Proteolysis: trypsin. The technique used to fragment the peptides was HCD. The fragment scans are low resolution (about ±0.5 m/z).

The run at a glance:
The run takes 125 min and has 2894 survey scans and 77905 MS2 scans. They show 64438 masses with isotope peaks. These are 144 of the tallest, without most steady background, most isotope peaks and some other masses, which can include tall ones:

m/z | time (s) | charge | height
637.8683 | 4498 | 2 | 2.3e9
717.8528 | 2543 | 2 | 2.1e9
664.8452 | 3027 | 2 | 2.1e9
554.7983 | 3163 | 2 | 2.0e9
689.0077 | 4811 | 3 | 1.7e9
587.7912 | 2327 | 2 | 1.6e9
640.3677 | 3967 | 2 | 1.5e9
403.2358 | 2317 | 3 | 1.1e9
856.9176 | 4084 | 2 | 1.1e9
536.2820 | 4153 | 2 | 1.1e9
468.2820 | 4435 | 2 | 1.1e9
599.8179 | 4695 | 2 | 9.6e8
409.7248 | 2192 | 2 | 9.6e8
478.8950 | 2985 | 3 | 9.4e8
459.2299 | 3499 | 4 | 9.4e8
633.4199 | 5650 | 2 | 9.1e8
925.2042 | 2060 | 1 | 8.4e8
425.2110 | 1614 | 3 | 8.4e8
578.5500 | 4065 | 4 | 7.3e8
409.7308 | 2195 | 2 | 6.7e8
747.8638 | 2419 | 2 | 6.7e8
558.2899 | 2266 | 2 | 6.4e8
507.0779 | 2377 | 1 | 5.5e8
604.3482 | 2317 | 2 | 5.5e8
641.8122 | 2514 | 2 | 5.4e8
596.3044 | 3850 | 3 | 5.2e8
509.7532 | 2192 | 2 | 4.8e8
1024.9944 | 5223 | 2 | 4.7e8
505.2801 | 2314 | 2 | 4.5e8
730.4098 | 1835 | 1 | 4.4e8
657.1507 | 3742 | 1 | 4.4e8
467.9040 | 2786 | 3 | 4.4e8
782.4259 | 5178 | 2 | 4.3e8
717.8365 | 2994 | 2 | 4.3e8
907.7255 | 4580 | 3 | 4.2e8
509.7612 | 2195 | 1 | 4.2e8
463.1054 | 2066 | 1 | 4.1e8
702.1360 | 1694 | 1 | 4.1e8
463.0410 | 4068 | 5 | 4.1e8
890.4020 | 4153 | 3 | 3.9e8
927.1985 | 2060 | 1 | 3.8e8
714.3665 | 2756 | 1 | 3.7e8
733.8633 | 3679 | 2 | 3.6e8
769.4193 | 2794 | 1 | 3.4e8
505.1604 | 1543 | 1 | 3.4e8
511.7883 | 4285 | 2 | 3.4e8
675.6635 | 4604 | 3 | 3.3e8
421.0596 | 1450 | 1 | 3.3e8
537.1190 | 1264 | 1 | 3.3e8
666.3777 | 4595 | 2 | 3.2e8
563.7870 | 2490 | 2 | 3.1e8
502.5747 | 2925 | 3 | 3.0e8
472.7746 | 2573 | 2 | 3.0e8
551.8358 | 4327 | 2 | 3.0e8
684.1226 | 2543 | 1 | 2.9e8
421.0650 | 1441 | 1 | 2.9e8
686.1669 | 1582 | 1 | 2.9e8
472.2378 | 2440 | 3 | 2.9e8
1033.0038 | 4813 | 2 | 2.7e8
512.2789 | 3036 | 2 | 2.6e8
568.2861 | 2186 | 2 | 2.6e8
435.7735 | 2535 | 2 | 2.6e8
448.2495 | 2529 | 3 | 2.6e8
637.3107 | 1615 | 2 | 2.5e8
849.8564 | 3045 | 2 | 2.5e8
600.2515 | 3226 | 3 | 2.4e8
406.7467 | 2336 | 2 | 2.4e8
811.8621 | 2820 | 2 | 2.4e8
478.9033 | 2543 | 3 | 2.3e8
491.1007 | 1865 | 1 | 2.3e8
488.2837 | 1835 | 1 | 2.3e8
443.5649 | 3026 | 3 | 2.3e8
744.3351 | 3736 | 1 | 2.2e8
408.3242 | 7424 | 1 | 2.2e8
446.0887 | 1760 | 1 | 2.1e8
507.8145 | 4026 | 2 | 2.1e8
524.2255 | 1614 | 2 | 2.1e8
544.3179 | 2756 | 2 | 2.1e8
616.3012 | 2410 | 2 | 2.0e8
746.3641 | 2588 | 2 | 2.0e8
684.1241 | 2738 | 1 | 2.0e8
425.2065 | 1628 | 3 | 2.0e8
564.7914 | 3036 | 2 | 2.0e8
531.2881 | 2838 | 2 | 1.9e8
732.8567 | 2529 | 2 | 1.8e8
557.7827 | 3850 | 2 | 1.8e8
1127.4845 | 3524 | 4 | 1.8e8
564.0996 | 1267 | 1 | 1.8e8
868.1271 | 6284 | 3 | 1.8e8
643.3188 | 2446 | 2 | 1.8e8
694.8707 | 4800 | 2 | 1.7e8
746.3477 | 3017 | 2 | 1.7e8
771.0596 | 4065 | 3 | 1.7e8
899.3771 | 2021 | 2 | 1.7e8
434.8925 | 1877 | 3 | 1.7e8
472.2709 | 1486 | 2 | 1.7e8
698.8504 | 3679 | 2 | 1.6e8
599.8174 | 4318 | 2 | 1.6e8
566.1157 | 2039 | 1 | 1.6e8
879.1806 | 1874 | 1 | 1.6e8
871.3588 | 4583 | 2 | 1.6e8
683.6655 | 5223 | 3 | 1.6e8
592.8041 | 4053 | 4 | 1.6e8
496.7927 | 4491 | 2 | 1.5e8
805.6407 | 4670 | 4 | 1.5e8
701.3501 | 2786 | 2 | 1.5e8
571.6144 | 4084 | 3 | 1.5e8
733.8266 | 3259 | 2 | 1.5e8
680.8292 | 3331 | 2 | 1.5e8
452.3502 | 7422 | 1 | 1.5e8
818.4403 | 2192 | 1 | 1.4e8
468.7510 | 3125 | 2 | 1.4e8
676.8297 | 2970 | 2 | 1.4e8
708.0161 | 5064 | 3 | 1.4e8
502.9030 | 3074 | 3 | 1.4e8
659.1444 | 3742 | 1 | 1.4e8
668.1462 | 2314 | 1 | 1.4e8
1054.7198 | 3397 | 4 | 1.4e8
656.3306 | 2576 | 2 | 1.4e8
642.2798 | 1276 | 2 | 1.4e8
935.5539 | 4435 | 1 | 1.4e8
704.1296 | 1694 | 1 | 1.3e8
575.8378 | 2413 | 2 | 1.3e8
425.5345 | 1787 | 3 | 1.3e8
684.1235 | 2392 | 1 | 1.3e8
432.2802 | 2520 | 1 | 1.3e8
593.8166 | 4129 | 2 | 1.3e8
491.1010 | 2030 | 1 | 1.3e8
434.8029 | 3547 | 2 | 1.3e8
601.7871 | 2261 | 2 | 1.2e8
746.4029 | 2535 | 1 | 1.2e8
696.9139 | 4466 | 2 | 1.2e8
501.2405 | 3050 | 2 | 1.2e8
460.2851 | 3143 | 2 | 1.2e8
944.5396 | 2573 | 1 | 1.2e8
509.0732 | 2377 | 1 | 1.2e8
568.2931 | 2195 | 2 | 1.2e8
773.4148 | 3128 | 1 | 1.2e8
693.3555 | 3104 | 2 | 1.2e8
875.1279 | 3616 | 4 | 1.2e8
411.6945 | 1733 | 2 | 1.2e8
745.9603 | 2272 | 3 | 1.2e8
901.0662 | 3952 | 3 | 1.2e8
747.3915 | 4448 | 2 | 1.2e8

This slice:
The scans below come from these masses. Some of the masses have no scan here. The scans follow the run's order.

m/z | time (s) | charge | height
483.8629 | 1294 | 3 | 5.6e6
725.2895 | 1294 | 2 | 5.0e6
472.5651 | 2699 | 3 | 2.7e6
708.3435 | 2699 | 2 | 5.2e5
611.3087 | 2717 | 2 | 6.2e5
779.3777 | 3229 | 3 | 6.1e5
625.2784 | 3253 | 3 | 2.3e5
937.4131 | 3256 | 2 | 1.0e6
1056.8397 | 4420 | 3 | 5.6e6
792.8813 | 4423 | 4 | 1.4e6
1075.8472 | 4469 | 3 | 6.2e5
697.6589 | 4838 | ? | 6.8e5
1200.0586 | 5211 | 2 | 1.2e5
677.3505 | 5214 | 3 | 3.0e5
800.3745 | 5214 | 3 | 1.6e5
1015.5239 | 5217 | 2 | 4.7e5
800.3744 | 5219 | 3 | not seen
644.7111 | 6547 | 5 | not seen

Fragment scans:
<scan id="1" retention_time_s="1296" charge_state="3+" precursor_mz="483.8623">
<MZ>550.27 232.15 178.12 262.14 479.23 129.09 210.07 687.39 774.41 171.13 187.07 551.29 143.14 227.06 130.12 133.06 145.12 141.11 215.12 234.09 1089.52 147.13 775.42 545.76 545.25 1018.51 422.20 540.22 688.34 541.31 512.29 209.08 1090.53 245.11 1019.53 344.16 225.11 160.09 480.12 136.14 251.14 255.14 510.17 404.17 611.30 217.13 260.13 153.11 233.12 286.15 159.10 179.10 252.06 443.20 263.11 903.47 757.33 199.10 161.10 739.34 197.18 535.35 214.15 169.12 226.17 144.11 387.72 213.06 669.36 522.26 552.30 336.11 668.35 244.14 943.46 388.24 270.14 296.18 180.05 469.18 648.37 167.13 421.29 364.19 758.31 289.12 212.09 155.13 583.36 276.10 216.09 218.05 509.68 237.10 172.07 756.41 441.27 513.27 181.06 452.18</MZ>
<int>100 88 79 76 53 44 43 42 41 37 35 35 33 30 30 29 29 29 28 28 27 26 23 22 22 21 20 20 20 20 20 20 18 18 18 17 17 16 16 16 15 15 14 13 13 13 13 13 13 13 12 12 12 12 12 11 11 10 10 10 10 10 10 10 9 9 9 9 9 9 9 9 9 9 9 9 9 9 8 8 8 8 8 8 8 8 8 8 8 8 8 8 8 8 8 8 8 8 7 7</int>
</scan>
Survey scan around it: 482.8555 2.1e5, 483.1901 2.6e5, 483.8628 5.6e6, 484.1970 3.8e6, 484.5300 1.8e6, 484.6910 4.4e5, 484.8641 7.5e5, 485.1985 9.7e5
Match: TC[Carbamidomethyl]VADESHAGC[Carbamidomethyl]DK
Assignment confidence: 95%
Next best: none
Labelled peaks: 129.09 = y1-18 | 147.13 = y1 | 234.09 = a2 | 244.14 = b2-18 or y2-18 | 245.11 = y2-17 or b2-17 | 262.14 = y2 or b2 | 344.16 = y6^2 | 387.72 = y7^2 | 422.20 = y3 | 452.18 = y8^2 | 479.23 = y4 | 480.12 = y4 M+1 | 509.68 = y9^2 | 545.25 = y10^2 | 550.27 = y5 | 551.29 = y5 M+1 | 687.39 = y6 | 688.34 = y6 M+1 | 756.41 = y7-18 | 774.41 = y7 | 775.42 = y7 M+1 | 903.47 = y8 | 1018.51 = y9 | 1089.52 = y10 | 1090.53 = y10 M+1

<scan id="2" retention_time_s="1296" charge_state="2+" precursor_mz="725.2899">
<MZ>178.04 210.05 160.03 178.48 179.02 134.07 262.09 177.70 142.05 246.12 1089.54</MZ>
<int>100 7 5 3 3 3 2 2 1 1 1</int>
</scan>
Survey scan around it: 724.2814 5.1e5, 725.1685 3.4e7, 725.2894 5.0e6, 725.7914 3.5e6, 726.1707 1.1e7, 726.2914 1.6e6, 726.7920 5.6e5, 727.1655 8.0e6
Match: TC[Carbamidomethyl]VADESHAGC[Carbamidomethyl]DK
Assignment confidence: 60%
Next best: none
Labelled peaks: no assignments

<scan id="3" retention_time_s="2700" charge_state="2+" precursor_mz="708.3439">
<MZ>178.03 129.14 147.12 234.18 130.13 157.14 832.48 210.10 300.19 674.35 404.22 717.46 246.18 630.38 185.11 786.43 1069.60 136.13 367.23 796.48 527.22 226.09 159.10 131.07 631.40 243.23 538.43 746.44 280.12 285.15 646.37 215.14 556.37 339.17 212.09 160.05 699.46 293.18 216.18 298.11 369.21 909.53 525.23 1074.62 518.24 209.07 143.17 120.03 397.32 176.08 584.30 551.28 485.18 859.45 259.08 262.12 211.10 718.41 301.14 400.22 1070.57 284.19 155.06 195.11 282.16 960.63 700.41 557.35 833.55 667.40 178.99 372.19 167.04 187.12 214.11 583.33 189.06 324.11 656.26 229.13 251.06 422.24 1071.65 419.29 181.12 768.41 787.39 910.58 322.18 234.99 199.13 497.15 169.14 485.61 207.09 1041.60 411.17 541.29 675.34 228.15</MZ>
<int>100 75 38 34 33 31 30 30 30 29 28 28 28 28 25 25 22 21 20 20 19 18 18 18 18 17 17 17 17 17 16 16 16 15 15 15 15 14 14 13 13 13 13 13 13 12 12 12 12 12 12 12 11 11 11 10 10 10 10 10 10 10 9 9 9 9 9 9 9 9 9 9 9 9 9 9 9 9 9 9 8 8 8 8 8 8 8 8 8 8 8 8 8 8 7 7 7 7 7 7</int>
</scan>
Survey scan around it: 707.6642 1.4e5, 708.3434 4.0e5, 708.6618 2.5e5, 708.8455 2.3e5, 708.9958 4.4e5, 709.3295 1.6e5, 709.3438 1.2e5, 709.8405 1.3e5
Match: ALDFHN[Deamidated]SPEGISK
Assignment confidence: 98%
Next best: none
Labelled peaks: 120.03 = immonium F | 129.14 = y1-18 | 147.12 = y1 | 157.14 = a2 | 185.11 = b2 | 234.18 = y2 | 282.16 = b3-18 | 300.19 = b3 | 404.22 = y4 | 419.29 = a4 | 485.61 = y9^2 | 556.37 = a5 | 584.30 = b5 | 630.38 = y6 | 717.46 = y7 | 718.41 = y7 M+1 | 786.43 = b7 | 787.39 = b7 M+1 | 832.48 = y8 | 833.55 = y8 M+1 | 1041.60 = a10

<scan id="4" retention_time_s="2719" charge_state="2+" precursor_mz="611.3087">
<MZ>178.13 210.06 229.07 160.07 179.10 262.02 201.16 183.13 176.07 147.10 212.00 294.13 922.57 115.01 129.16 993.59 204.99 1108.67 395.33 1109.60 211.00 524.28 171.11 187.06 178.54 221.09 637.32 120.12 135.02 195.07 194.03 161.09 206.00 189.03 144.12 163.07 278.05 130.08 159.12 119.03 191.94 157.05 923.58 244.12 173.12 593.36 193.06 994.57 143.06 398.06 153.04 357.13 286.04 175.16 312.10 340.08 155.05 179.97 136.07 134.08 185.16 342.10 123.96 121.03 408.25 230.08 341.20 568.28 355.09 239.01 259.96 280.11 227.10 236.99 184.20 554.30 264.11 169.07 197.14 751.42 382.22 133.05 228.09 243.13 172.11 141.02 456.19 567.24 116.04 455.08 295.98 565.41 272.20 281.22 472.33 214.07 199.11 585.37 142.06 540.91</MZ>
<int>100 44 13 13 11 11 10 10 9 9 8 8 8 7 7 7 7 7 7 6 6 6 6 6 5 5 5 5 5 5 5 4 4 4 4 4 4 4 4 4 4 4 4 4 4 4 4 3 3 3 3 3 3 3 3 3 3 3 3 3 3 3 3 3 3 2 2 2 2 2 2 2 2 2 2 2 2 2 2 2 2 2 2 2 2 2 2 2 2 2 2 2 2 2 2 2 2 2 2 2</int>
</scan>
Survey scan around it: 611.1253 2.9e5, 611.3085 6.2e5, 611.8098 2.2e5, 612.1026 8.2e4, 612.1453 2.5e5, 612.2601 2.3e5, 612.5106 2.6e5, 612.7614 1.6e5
Match: IDAGNNLETFK
Assignment confidence: 99%
Next best: none
Labelled peaks: 120.12 = immonium F | 129.16 = y1-18 | 147.10 = y1 | 201.16 = a2 | 229.07 = b2 | 272.20 = a3 | 294.13 = y2 | 357.13 = b4 | 395.33 = y3 | 524.28 = y4 | 567.24 = b6-18 | 568.28 = b6-17 | 585.37 = b6 | 637.32 = y5 | 751.42 = y6 | 922.57 = y8 | 923.58 = y8 M+1 | 993.59 = y9 | 994.57 = y9 M+1 | 1108.67 = y10

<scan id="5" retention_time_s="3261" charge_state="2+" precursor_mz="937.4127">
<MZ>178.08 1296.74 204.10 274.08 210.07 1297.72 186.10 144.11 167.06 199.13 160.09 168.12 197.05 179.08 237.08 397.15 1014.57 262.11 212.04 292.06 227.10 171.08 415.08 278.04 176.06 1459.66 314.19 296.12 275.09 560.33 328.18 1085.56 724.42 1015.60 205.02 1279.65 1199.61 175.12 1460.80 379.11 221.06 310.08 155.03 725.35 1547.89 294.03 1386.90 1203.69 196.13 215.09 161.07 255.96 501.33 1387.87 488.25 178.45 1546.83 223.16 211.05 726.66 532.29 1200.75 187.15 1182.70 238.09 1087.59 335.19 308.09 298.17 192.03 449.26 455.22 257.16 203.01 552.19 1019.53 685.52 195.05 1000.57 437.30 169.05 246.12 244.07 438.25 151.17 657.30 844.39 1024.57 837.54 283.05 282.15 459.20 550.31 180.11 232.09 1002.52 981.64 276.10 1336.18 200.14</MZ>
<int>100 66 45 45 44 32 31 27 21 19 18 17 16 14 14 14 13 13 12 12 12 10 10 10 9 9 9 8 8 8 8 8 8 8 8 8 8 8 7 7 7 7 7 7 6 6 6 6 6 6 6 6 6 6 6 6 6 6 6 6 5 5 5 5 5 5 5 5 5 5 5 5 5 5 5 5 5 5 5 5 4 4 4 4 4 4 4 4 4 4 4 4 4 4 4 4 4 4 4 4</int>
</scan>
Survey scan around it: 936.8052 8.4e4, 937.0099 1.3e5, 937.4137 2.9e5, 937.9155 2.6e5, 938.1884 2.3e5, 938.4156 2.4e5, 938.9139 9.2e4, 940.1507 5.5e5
Match: TPESYPNAGLTMNYC[Carbamidomethyl]R
Assignment confidence: 99%
Next best: none
Labelled peaks: 171.08 = a2 | 175.12 = y1 | 199.13 = b2 | 310.08 = b3-18 | 328.18 = b3 | 335.19 = y2 | 397.15 = b4-18 | 415.08 = b4 | 550.31 = a5 | 560.33 = b5-18 | 657.30 = b6-18 | 844.39 = y6 | 1002.52 = a10 | 1014.57 = y8 | 1015.60 = y8 M+1 | 1085.56 = y9 | 1199.61 = y10 | 1200.75 = y10 M+1 | 1279.65 = y11-17 | 1296.74 = y11 | 1297.72 = y11 M+1 | 1459.66 = y12 | 1460.80 = y12 M+1 | 1546.83 = y13 | 1547.89 = y13 M+1

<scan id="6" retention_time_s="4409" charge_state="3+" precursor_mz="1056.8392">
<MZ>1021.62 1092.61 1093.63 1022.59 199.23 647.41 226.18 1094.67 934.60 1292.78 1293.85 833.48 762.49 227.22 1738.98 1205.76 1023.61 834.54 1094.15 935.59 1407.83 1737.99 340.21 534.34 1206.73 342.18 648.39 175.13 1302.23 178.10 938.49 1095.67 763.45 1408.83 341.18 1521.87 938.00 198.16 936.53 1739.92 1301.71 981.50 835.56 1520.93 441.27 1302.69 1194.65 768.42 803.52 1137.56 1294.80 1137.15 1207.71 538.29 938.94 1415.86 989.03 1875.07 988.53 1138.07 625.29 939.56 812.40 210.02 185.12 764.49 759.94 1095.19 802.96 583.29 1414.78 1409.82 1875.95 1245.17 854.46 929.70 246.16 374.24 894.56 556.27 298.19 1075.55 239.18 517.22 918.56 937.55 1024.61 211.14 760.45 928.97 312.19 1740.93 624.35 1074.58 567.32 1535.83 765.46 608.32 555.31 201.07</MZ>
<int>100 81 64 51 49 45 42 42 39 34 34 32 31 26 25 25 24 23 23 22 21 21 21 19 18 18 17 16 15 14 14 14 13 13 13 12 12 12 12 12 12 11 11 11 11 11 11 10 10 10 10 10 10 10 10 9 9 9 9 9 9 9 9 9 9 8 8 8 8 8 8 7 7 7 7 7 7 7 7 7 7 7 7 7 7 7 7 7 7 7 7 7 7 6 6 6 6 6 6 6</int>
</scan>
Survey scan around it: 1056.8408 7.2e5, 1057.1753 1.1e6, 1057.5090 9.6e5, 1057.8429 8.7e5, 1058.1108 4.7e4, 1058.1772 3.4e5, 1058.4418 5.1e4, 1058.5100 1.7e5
Match: LLDPQNTNSPLTHGC[Carbamidomethyl]LDSLASTADIC[Carbamidomethyl]QAR
Assignment confidence: 99%
Next best: none
Labelled peaks: 175.13 = y1 | 199.23 = a2 | 246.16 = y2 | 342.18 = b3 | 374.24 = y3 | 534.34 = y4 | 567.32 = b5 | 647.41 = y5 | 648.39 = y5 M+1 | 762.49 = y6 | 763.45 = y6 M+1 | 833.48 = y7 | 928.97 = y17-18^2 | 934.60 = y8 | 935.59 = y8 M+1 | 938.00 = y17^2 | 988.53 = y18^2 | 1021.62 = y9 | 1022.59 = y9 M+1 | 1075.55 = y10-17 | 1092.61 = y10 | 1137.15 = y21^2 | 1205.76 = y11 | 1206.73 = y11 M+1 | 1292.78 = y12 | 1293.85 = y12 M+1 | 1301.71 = y24^2 | 1407.83 = y13 | 1408.83 = y13 M+1 | 1520.93 = y14 | 1521.87 = y14 M+1 | 1737.99 = y16 | 1738.98 = y16 M+1 | 1875.07 = y17 | 1875.95 = y17 M+1

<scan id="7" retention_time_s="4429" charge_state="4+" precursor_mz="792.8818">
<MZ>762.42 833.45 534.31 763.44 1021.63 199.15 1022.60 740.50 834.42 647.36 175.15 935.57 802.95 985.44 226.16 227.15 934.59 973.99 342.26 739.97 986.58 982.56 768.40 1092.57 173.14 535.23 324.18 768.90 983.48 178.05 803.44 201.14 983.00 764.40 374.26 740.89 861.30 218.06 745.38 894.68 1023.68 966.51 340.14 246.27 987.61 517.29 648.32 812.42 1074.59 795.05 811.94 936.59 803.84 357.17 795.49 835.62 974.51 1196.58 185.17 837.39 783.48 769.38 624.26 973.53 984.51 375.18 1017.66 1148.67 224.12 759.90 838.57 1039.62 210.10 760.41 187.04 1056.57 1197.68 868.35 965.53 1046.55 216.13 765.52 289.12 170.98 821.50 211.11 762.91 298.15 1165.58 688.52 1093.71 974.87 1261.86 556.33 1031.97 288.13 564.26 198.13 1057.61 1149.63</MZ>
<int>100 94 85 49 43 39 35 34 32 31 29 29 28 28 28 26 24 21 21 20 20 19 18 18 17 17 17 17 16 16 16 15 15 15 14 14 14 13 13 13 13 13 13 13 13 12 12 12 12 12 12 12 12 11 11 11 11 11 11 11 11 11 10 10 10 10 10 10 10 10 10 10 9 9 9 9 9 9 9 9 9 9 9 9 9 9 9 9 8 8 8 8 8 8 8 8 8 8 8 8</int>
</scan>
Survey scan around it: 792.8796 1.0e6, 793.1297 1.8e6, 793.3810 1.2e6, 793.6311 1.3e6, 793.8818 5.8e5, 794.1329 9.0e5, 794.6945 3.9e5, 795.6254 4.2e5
The same neutral mass as scan 6, in a different charge state and at about the same time. The peaks in common include scan 6's y3, y4, y5, y6, y7, y8, y9 and y10.
Match: LLDPQNTNSPLTHGC[Carbamidomethyl]LDSLASTADIC[Carbamidomethyl]QAR
Assignment confidence: 99%
Next best: none
Labelled peaks: 175.15 = y1 | 199.15 = a2 | 246.27 = y2 | 324.18 = y5^2 or b3-18 | 342.26 = b3 | 374.26 = y3 | 517.29 = y4-17 | 534.31 = y4 | 535.23 = y4 M+1 | 647.36 = y5 | 648.32 = y5 M+1 | 762.42 = y6 | 833.45 = y7 | 834.42 = y7 M+1 | 934.59 = y8 | 965.53 = b9-18 | 966.51 = b9-17 | 982.56 = b18^2 | 1021.63 = y9 | 1022.60 = y9 M+1 | 1074.59 = b20^2 or y10-18 | 1092.57 = y10 | 1261.86 = b24^2

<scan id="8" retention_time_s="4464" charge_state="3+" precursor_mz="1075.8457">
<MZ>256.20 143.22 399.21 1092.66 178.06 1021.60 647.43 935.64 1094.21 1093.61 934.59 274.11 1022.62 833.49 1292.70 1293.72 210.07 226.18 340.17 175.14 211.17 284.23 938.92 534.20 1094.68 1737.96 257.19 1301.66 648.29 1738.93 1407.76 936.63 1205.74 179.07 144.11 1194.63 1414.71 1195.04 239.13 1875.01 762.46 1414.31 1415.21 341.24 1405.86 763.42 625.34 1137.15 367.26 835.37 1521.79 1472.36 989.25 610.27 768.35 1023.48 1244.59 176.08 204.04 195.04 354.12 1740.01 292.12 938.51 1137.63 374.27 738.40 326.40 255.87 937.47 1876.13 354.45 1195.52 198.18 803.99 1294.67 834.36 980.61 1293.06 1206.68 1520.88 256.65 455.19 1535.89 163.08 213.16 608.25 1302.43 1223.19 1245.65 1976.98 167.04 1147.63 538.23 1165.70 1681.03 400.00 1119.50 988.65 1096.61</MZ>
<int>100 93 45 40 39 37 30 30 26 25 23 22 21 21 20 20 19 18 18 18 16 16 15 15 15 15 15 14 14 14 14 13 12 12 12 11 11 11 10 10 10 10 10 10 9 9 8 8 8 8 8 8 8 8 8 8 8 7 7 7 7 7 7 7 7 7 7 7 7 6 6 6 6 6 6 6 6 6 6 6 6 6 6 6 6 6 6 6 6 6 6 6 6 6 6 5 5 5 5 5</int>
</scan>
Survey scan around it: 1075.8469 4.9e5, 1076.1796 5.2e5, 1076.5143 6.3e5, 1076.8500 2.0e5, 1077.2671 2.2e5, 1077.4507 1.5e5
Against scan 7, this peptide measures about 57.02 Da heavier. The peaks in common include scan 7's y3, y4, y5, y6, y7, y8, y9 and y10. Shifted by that mass: scan 7's b3 to 399.21.
Match: [Carbamidomethyl]-LLDPQNTNSPLTHGC[Carbamidomethyl]LDSLASTADIC[Carbamidomethyl]QAR
Assignment confidence: 65%
Next best: none
Labelled peaks: 143.22 = a1 | 175.14 = y1 | 256.20 = a2 | 284.23 = b2 | 374.27 = y3 | 399.21 = b3 | 534.20 = y4 | 647.43 = y5 | 648.29 = y5 M+1 | 738.40 = b6 | 762.46 = y6 | 833.49 = y7 | 834.36 = y7 M+1 | 934.59 = y8 | 935.64 = b8-18 | 936.63 = b8-18 M+1 | 988.65 = y18^2 | 1021.60 = y9 | 1092.66 = y10 | 1137.15 = y21^2 | 1205.74 = y11 | 1206.68 = y11 M+1 | 1244.59 = y23^2 | 1292.70 = y12 | 1301.66 = y24^2 | 1407.76 = y13 | 1414.31 = y26^2 | 1520.88 = y14 | 1681.03 = y15 | 1737.96 = y16 | 1738.93 = y16 M+1 | 1875.01 = y17 | 1876.13 = y17 M+1

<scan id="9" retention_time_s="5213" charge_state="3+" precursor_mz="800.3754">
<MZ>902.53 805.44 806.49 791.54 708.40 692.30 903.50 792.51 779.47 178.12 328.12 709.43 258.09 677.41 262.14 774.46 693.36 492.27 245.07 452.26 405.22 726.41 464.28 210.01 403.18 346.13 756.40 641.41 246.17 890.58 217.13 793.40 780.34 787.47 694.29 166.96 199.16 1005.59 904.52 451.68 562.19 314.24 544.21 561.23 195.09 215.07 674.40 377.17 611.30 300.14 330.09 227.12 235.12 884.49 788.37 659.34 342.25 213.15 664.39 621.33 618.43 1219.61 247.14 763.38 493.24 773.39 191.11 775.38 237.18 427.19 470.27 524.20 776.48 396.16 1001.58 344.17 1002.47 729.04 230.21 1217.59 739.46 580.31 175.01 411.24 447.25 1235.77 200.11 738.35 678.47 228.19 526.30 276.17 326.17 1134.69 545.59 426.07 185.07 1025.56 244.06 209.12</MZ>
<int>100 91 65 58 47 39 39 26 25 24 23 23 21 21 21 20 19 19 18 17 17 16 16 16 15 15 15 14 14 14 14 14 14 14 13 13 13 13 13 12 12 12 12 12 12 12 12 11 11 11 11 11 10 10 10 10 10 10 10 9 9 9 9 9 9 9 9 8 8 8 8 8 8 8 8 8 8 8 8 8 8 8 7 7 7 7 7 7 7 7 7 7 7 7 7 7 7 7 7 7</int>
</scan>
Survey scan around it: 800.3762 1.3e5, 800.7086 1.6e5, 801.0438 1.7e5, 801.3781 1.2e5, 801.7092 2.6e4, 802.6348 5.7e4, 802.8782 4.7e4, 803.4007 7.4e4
Match: PC[Carbamidomethyl]FSSLVVDETYVPPPFSDDK
Assignment confidence: 99%
Next best: none
Labelled peaks: 230.21 = a2 | 258.09 = b2 | 262.14 = y2 | 377.17 = y3 or a3 | 405.22 = b3 | 447.25 = y4-17 | 464.28 = y4 | 492.27 = b4 | 561.23 = b5-18 | 611.30 = y5 | 618.43 = b11^2 | 664.39 = a6 | 674.40 = b6-18 | 692.30 = b6 | 693.36 = b6 M+1 | 708.40 = y6 | 709.43 = y6 M+1 | 773.39 = b7-18 | 787.47 = y7-18 | 791.54 = b7 | 792.51 = b7 M+1 | 805.44 = y7 | 884.49 = y8-18 | 890.58 = b8 | 902.53 = y8 | 903.50 = y8 M+1 | 1001.58 = y9 | 1005.59 = b9 | 1134.69 = b10 | 1217.59 = b11-18 | 1235.77 = b11

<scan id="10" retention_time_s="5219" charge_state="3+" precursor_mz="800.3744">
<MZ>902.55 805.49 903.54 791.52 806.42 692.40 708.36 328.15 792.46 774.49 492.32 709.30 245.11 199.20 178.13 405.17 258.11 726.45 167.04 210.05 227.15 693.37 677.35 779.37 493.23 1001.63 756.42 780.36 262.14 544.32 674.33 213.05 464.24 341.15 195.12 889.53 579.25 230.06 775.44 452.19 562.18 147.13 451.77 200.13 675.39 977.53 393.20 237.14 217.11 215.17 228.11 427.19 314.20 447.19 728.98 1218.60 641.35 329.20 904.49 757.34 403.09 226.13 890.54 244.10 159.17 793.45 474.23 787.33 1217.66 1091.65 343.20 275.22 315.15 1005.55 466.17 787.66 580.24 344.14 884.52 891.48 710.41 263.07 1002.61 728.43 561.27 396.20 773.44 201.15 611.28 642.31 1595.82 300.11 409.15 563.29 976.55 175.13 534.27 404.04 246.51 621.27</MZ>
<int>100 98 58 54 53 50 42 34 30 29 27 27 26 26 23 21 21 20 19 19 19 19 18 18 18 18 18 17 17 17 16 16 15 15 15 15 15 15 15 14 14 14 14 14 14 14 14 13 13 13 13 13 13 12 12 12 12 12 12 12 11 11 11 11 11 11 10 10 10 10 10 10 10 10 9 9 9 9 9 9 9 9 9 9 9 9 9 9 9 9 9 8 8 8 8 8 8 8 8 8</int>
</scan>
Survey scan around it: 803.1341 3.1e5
The same precursor as scan 9 and at about the same time. Recurring here: that scan's b9, y2, y4, y5, y6, y7, y8 and y9.
Match: PC[Carbamidomethyl]FSSLVVDETYVPPPFSDDK
Assignment confidence: 99%
Next best: none
Labelled peaks: 147.13 = y1 | 258.11 = b2 | 262.14 = y2 | 405.17 = b3 | 451.77 = y8^2 | 464.24 = y4 | 474.23 = b4-18 | 492.32 = b4 | 561.27 = b5-18 | 579.25 = b5 | 611.28 = y5 | 692.40 = b6 | 693.37 = b6 M+1 | 708.36 = y6 | 773.44 = b7-18 | 791.52 = b7 | 792.46 = b7 M+1 | 805.49 = y7 | 806.42 = y7 M+1 | 884.52 = y8-18 | 902.55 = y8 | 903.54 = y8 M+1 | 977.53 = a9 | 1001.63 = y9 | 1002.61 = y9 M+1 | 1005.55 = b9 | 1217.66 = b11-18

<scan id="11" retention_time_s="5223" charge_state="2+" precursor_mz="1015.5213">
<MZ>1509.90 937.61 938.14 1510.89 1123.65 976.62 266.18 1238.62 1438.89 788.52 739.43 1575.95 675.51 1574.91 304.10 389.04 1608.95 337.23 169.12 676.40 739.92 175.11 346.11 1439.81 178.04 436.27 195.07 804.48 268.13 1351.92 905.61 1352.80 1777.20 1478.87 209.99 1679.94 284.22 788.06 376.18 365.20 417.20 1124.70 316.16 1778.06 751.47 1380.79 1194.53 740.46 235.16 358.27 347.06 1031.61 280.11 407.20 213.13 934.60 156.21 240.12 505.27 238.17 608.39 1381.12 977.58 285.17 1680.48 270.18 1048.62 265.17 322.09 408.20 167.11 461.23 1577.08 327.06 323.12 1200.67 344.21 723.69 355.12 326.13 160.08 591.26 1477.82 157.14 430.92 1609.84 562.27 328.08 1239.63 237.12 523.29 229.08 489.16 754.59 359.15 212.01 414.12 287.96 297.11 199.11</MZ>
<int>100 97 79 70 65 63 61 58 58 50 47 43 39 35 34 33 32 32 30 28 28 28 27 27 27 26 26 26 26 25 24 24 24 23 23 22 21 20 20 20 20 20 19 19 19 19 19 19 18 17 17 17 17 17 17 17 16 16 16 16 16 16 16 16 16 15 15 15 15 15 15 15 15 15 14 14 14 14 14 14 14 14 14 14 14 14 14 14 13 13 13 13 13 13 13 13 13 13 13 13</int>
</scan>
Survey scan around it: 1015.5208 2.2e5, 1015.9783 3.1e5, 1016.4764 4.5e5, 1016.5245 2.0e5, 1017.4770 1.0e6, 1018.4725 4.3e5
Match: GVPPAVASLDFATEPFNAAR
Assignment confidence: 99%
Next best: none
Labelled peaks: 175.11 = y1 | 675.51 = y6 | 804.48 = y7 | 905.61 = y8 | 937.61 = y18^2 | 976.62 = y9 | 977.58 = y9 M+1 | 1123.65 = y10 | 1124.70 = y10 M+1 | 1238.62 = y11 | 1239.63 = y11 M+1 | 1351.92 = y12 | 1352.80 = y12 M+1 | 1438.89 = y13 | 1439.81 = y13 M+1 | 1509.90 = y14 | 1510.89 = y14 M+1 | 1608.95 = y15 | 1609.84 = y15 M+1 | 1679.94 = y16

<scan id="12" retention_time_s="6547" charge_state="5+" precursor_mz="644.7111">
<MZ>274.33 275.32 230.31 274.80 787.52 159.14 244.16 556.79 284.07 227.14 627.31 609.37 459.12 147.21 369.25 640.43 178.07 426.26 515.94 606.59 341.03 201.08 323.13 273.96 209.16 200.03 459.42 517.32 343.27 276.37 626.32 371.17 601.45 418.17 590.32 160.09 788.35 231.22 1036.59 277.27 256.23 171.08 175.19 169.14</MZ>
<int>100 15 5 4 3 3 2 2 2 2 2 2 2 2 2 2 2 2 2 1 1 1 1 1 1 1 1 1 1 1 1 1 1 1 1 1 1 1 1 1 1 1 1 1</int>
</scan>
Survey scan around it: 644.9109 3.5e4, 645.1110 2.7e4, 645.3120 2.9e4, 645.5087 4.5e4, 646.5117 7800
Match: none found

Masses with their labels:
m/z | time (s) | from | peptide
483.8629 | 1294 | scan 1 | TC[Carbamidomethyl]VADESHAGC[Carbamidomethyl]DK
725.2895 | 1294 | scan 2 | TC[Carbamidomethyl]VADESHAGC[Carbamidomethyl]DK (uncertain)
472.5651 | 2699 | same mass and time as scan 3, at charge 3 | ALDFHN[Deamidated]SPEGISK
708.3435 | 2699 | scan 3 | ALDFHN[Deamidated]SPEGISK
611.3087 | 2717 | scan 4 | IDAGNNLETFK
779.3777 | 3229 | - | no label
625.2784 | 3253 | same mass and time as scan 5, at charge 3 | TPESYPNAGLTMNYC[Carbamidomethyl]R
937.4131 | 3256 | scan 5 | TPESYPNAGLTMNYC[Carbamidomethyl]R
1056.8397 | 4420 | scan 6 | LLDPQNTNSPLTHGC[Carbamidomethyl]LDSLASTADIC[Carbamidomethyl]QAR
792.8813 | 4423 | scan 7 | LLDPQNTNSPLTHGC[Carbamidomethyl]LDSLASTADIC[Carbamidomethyl]QAR
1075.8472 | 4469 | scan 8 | [Carbamidomethyl]-LLDPQNTNSPLTHGC[Carbamidomethyl]LDSLASTADIC[Carbamidomethyl]QAR (uncertain)
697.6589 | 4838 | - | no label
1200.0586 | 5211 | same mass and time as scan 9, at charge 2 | PC[Carbamidomethyl]FSSLVVDETYVPPPFSDDK
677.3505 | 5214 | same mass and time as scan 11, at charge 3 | GVPPAVASLDFATEPFNAAR
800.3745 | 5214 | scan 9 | PC[Carbamidomethyl]FSSLVVDETYVPPPFSDDK
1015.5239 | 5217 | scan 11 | GVPPAVASLDFATEPFNAAR
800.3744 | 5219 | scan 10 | PC[Carbamidomethyl]FSSLVVDETYVPPPFSDDK
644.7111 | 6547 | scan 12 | no label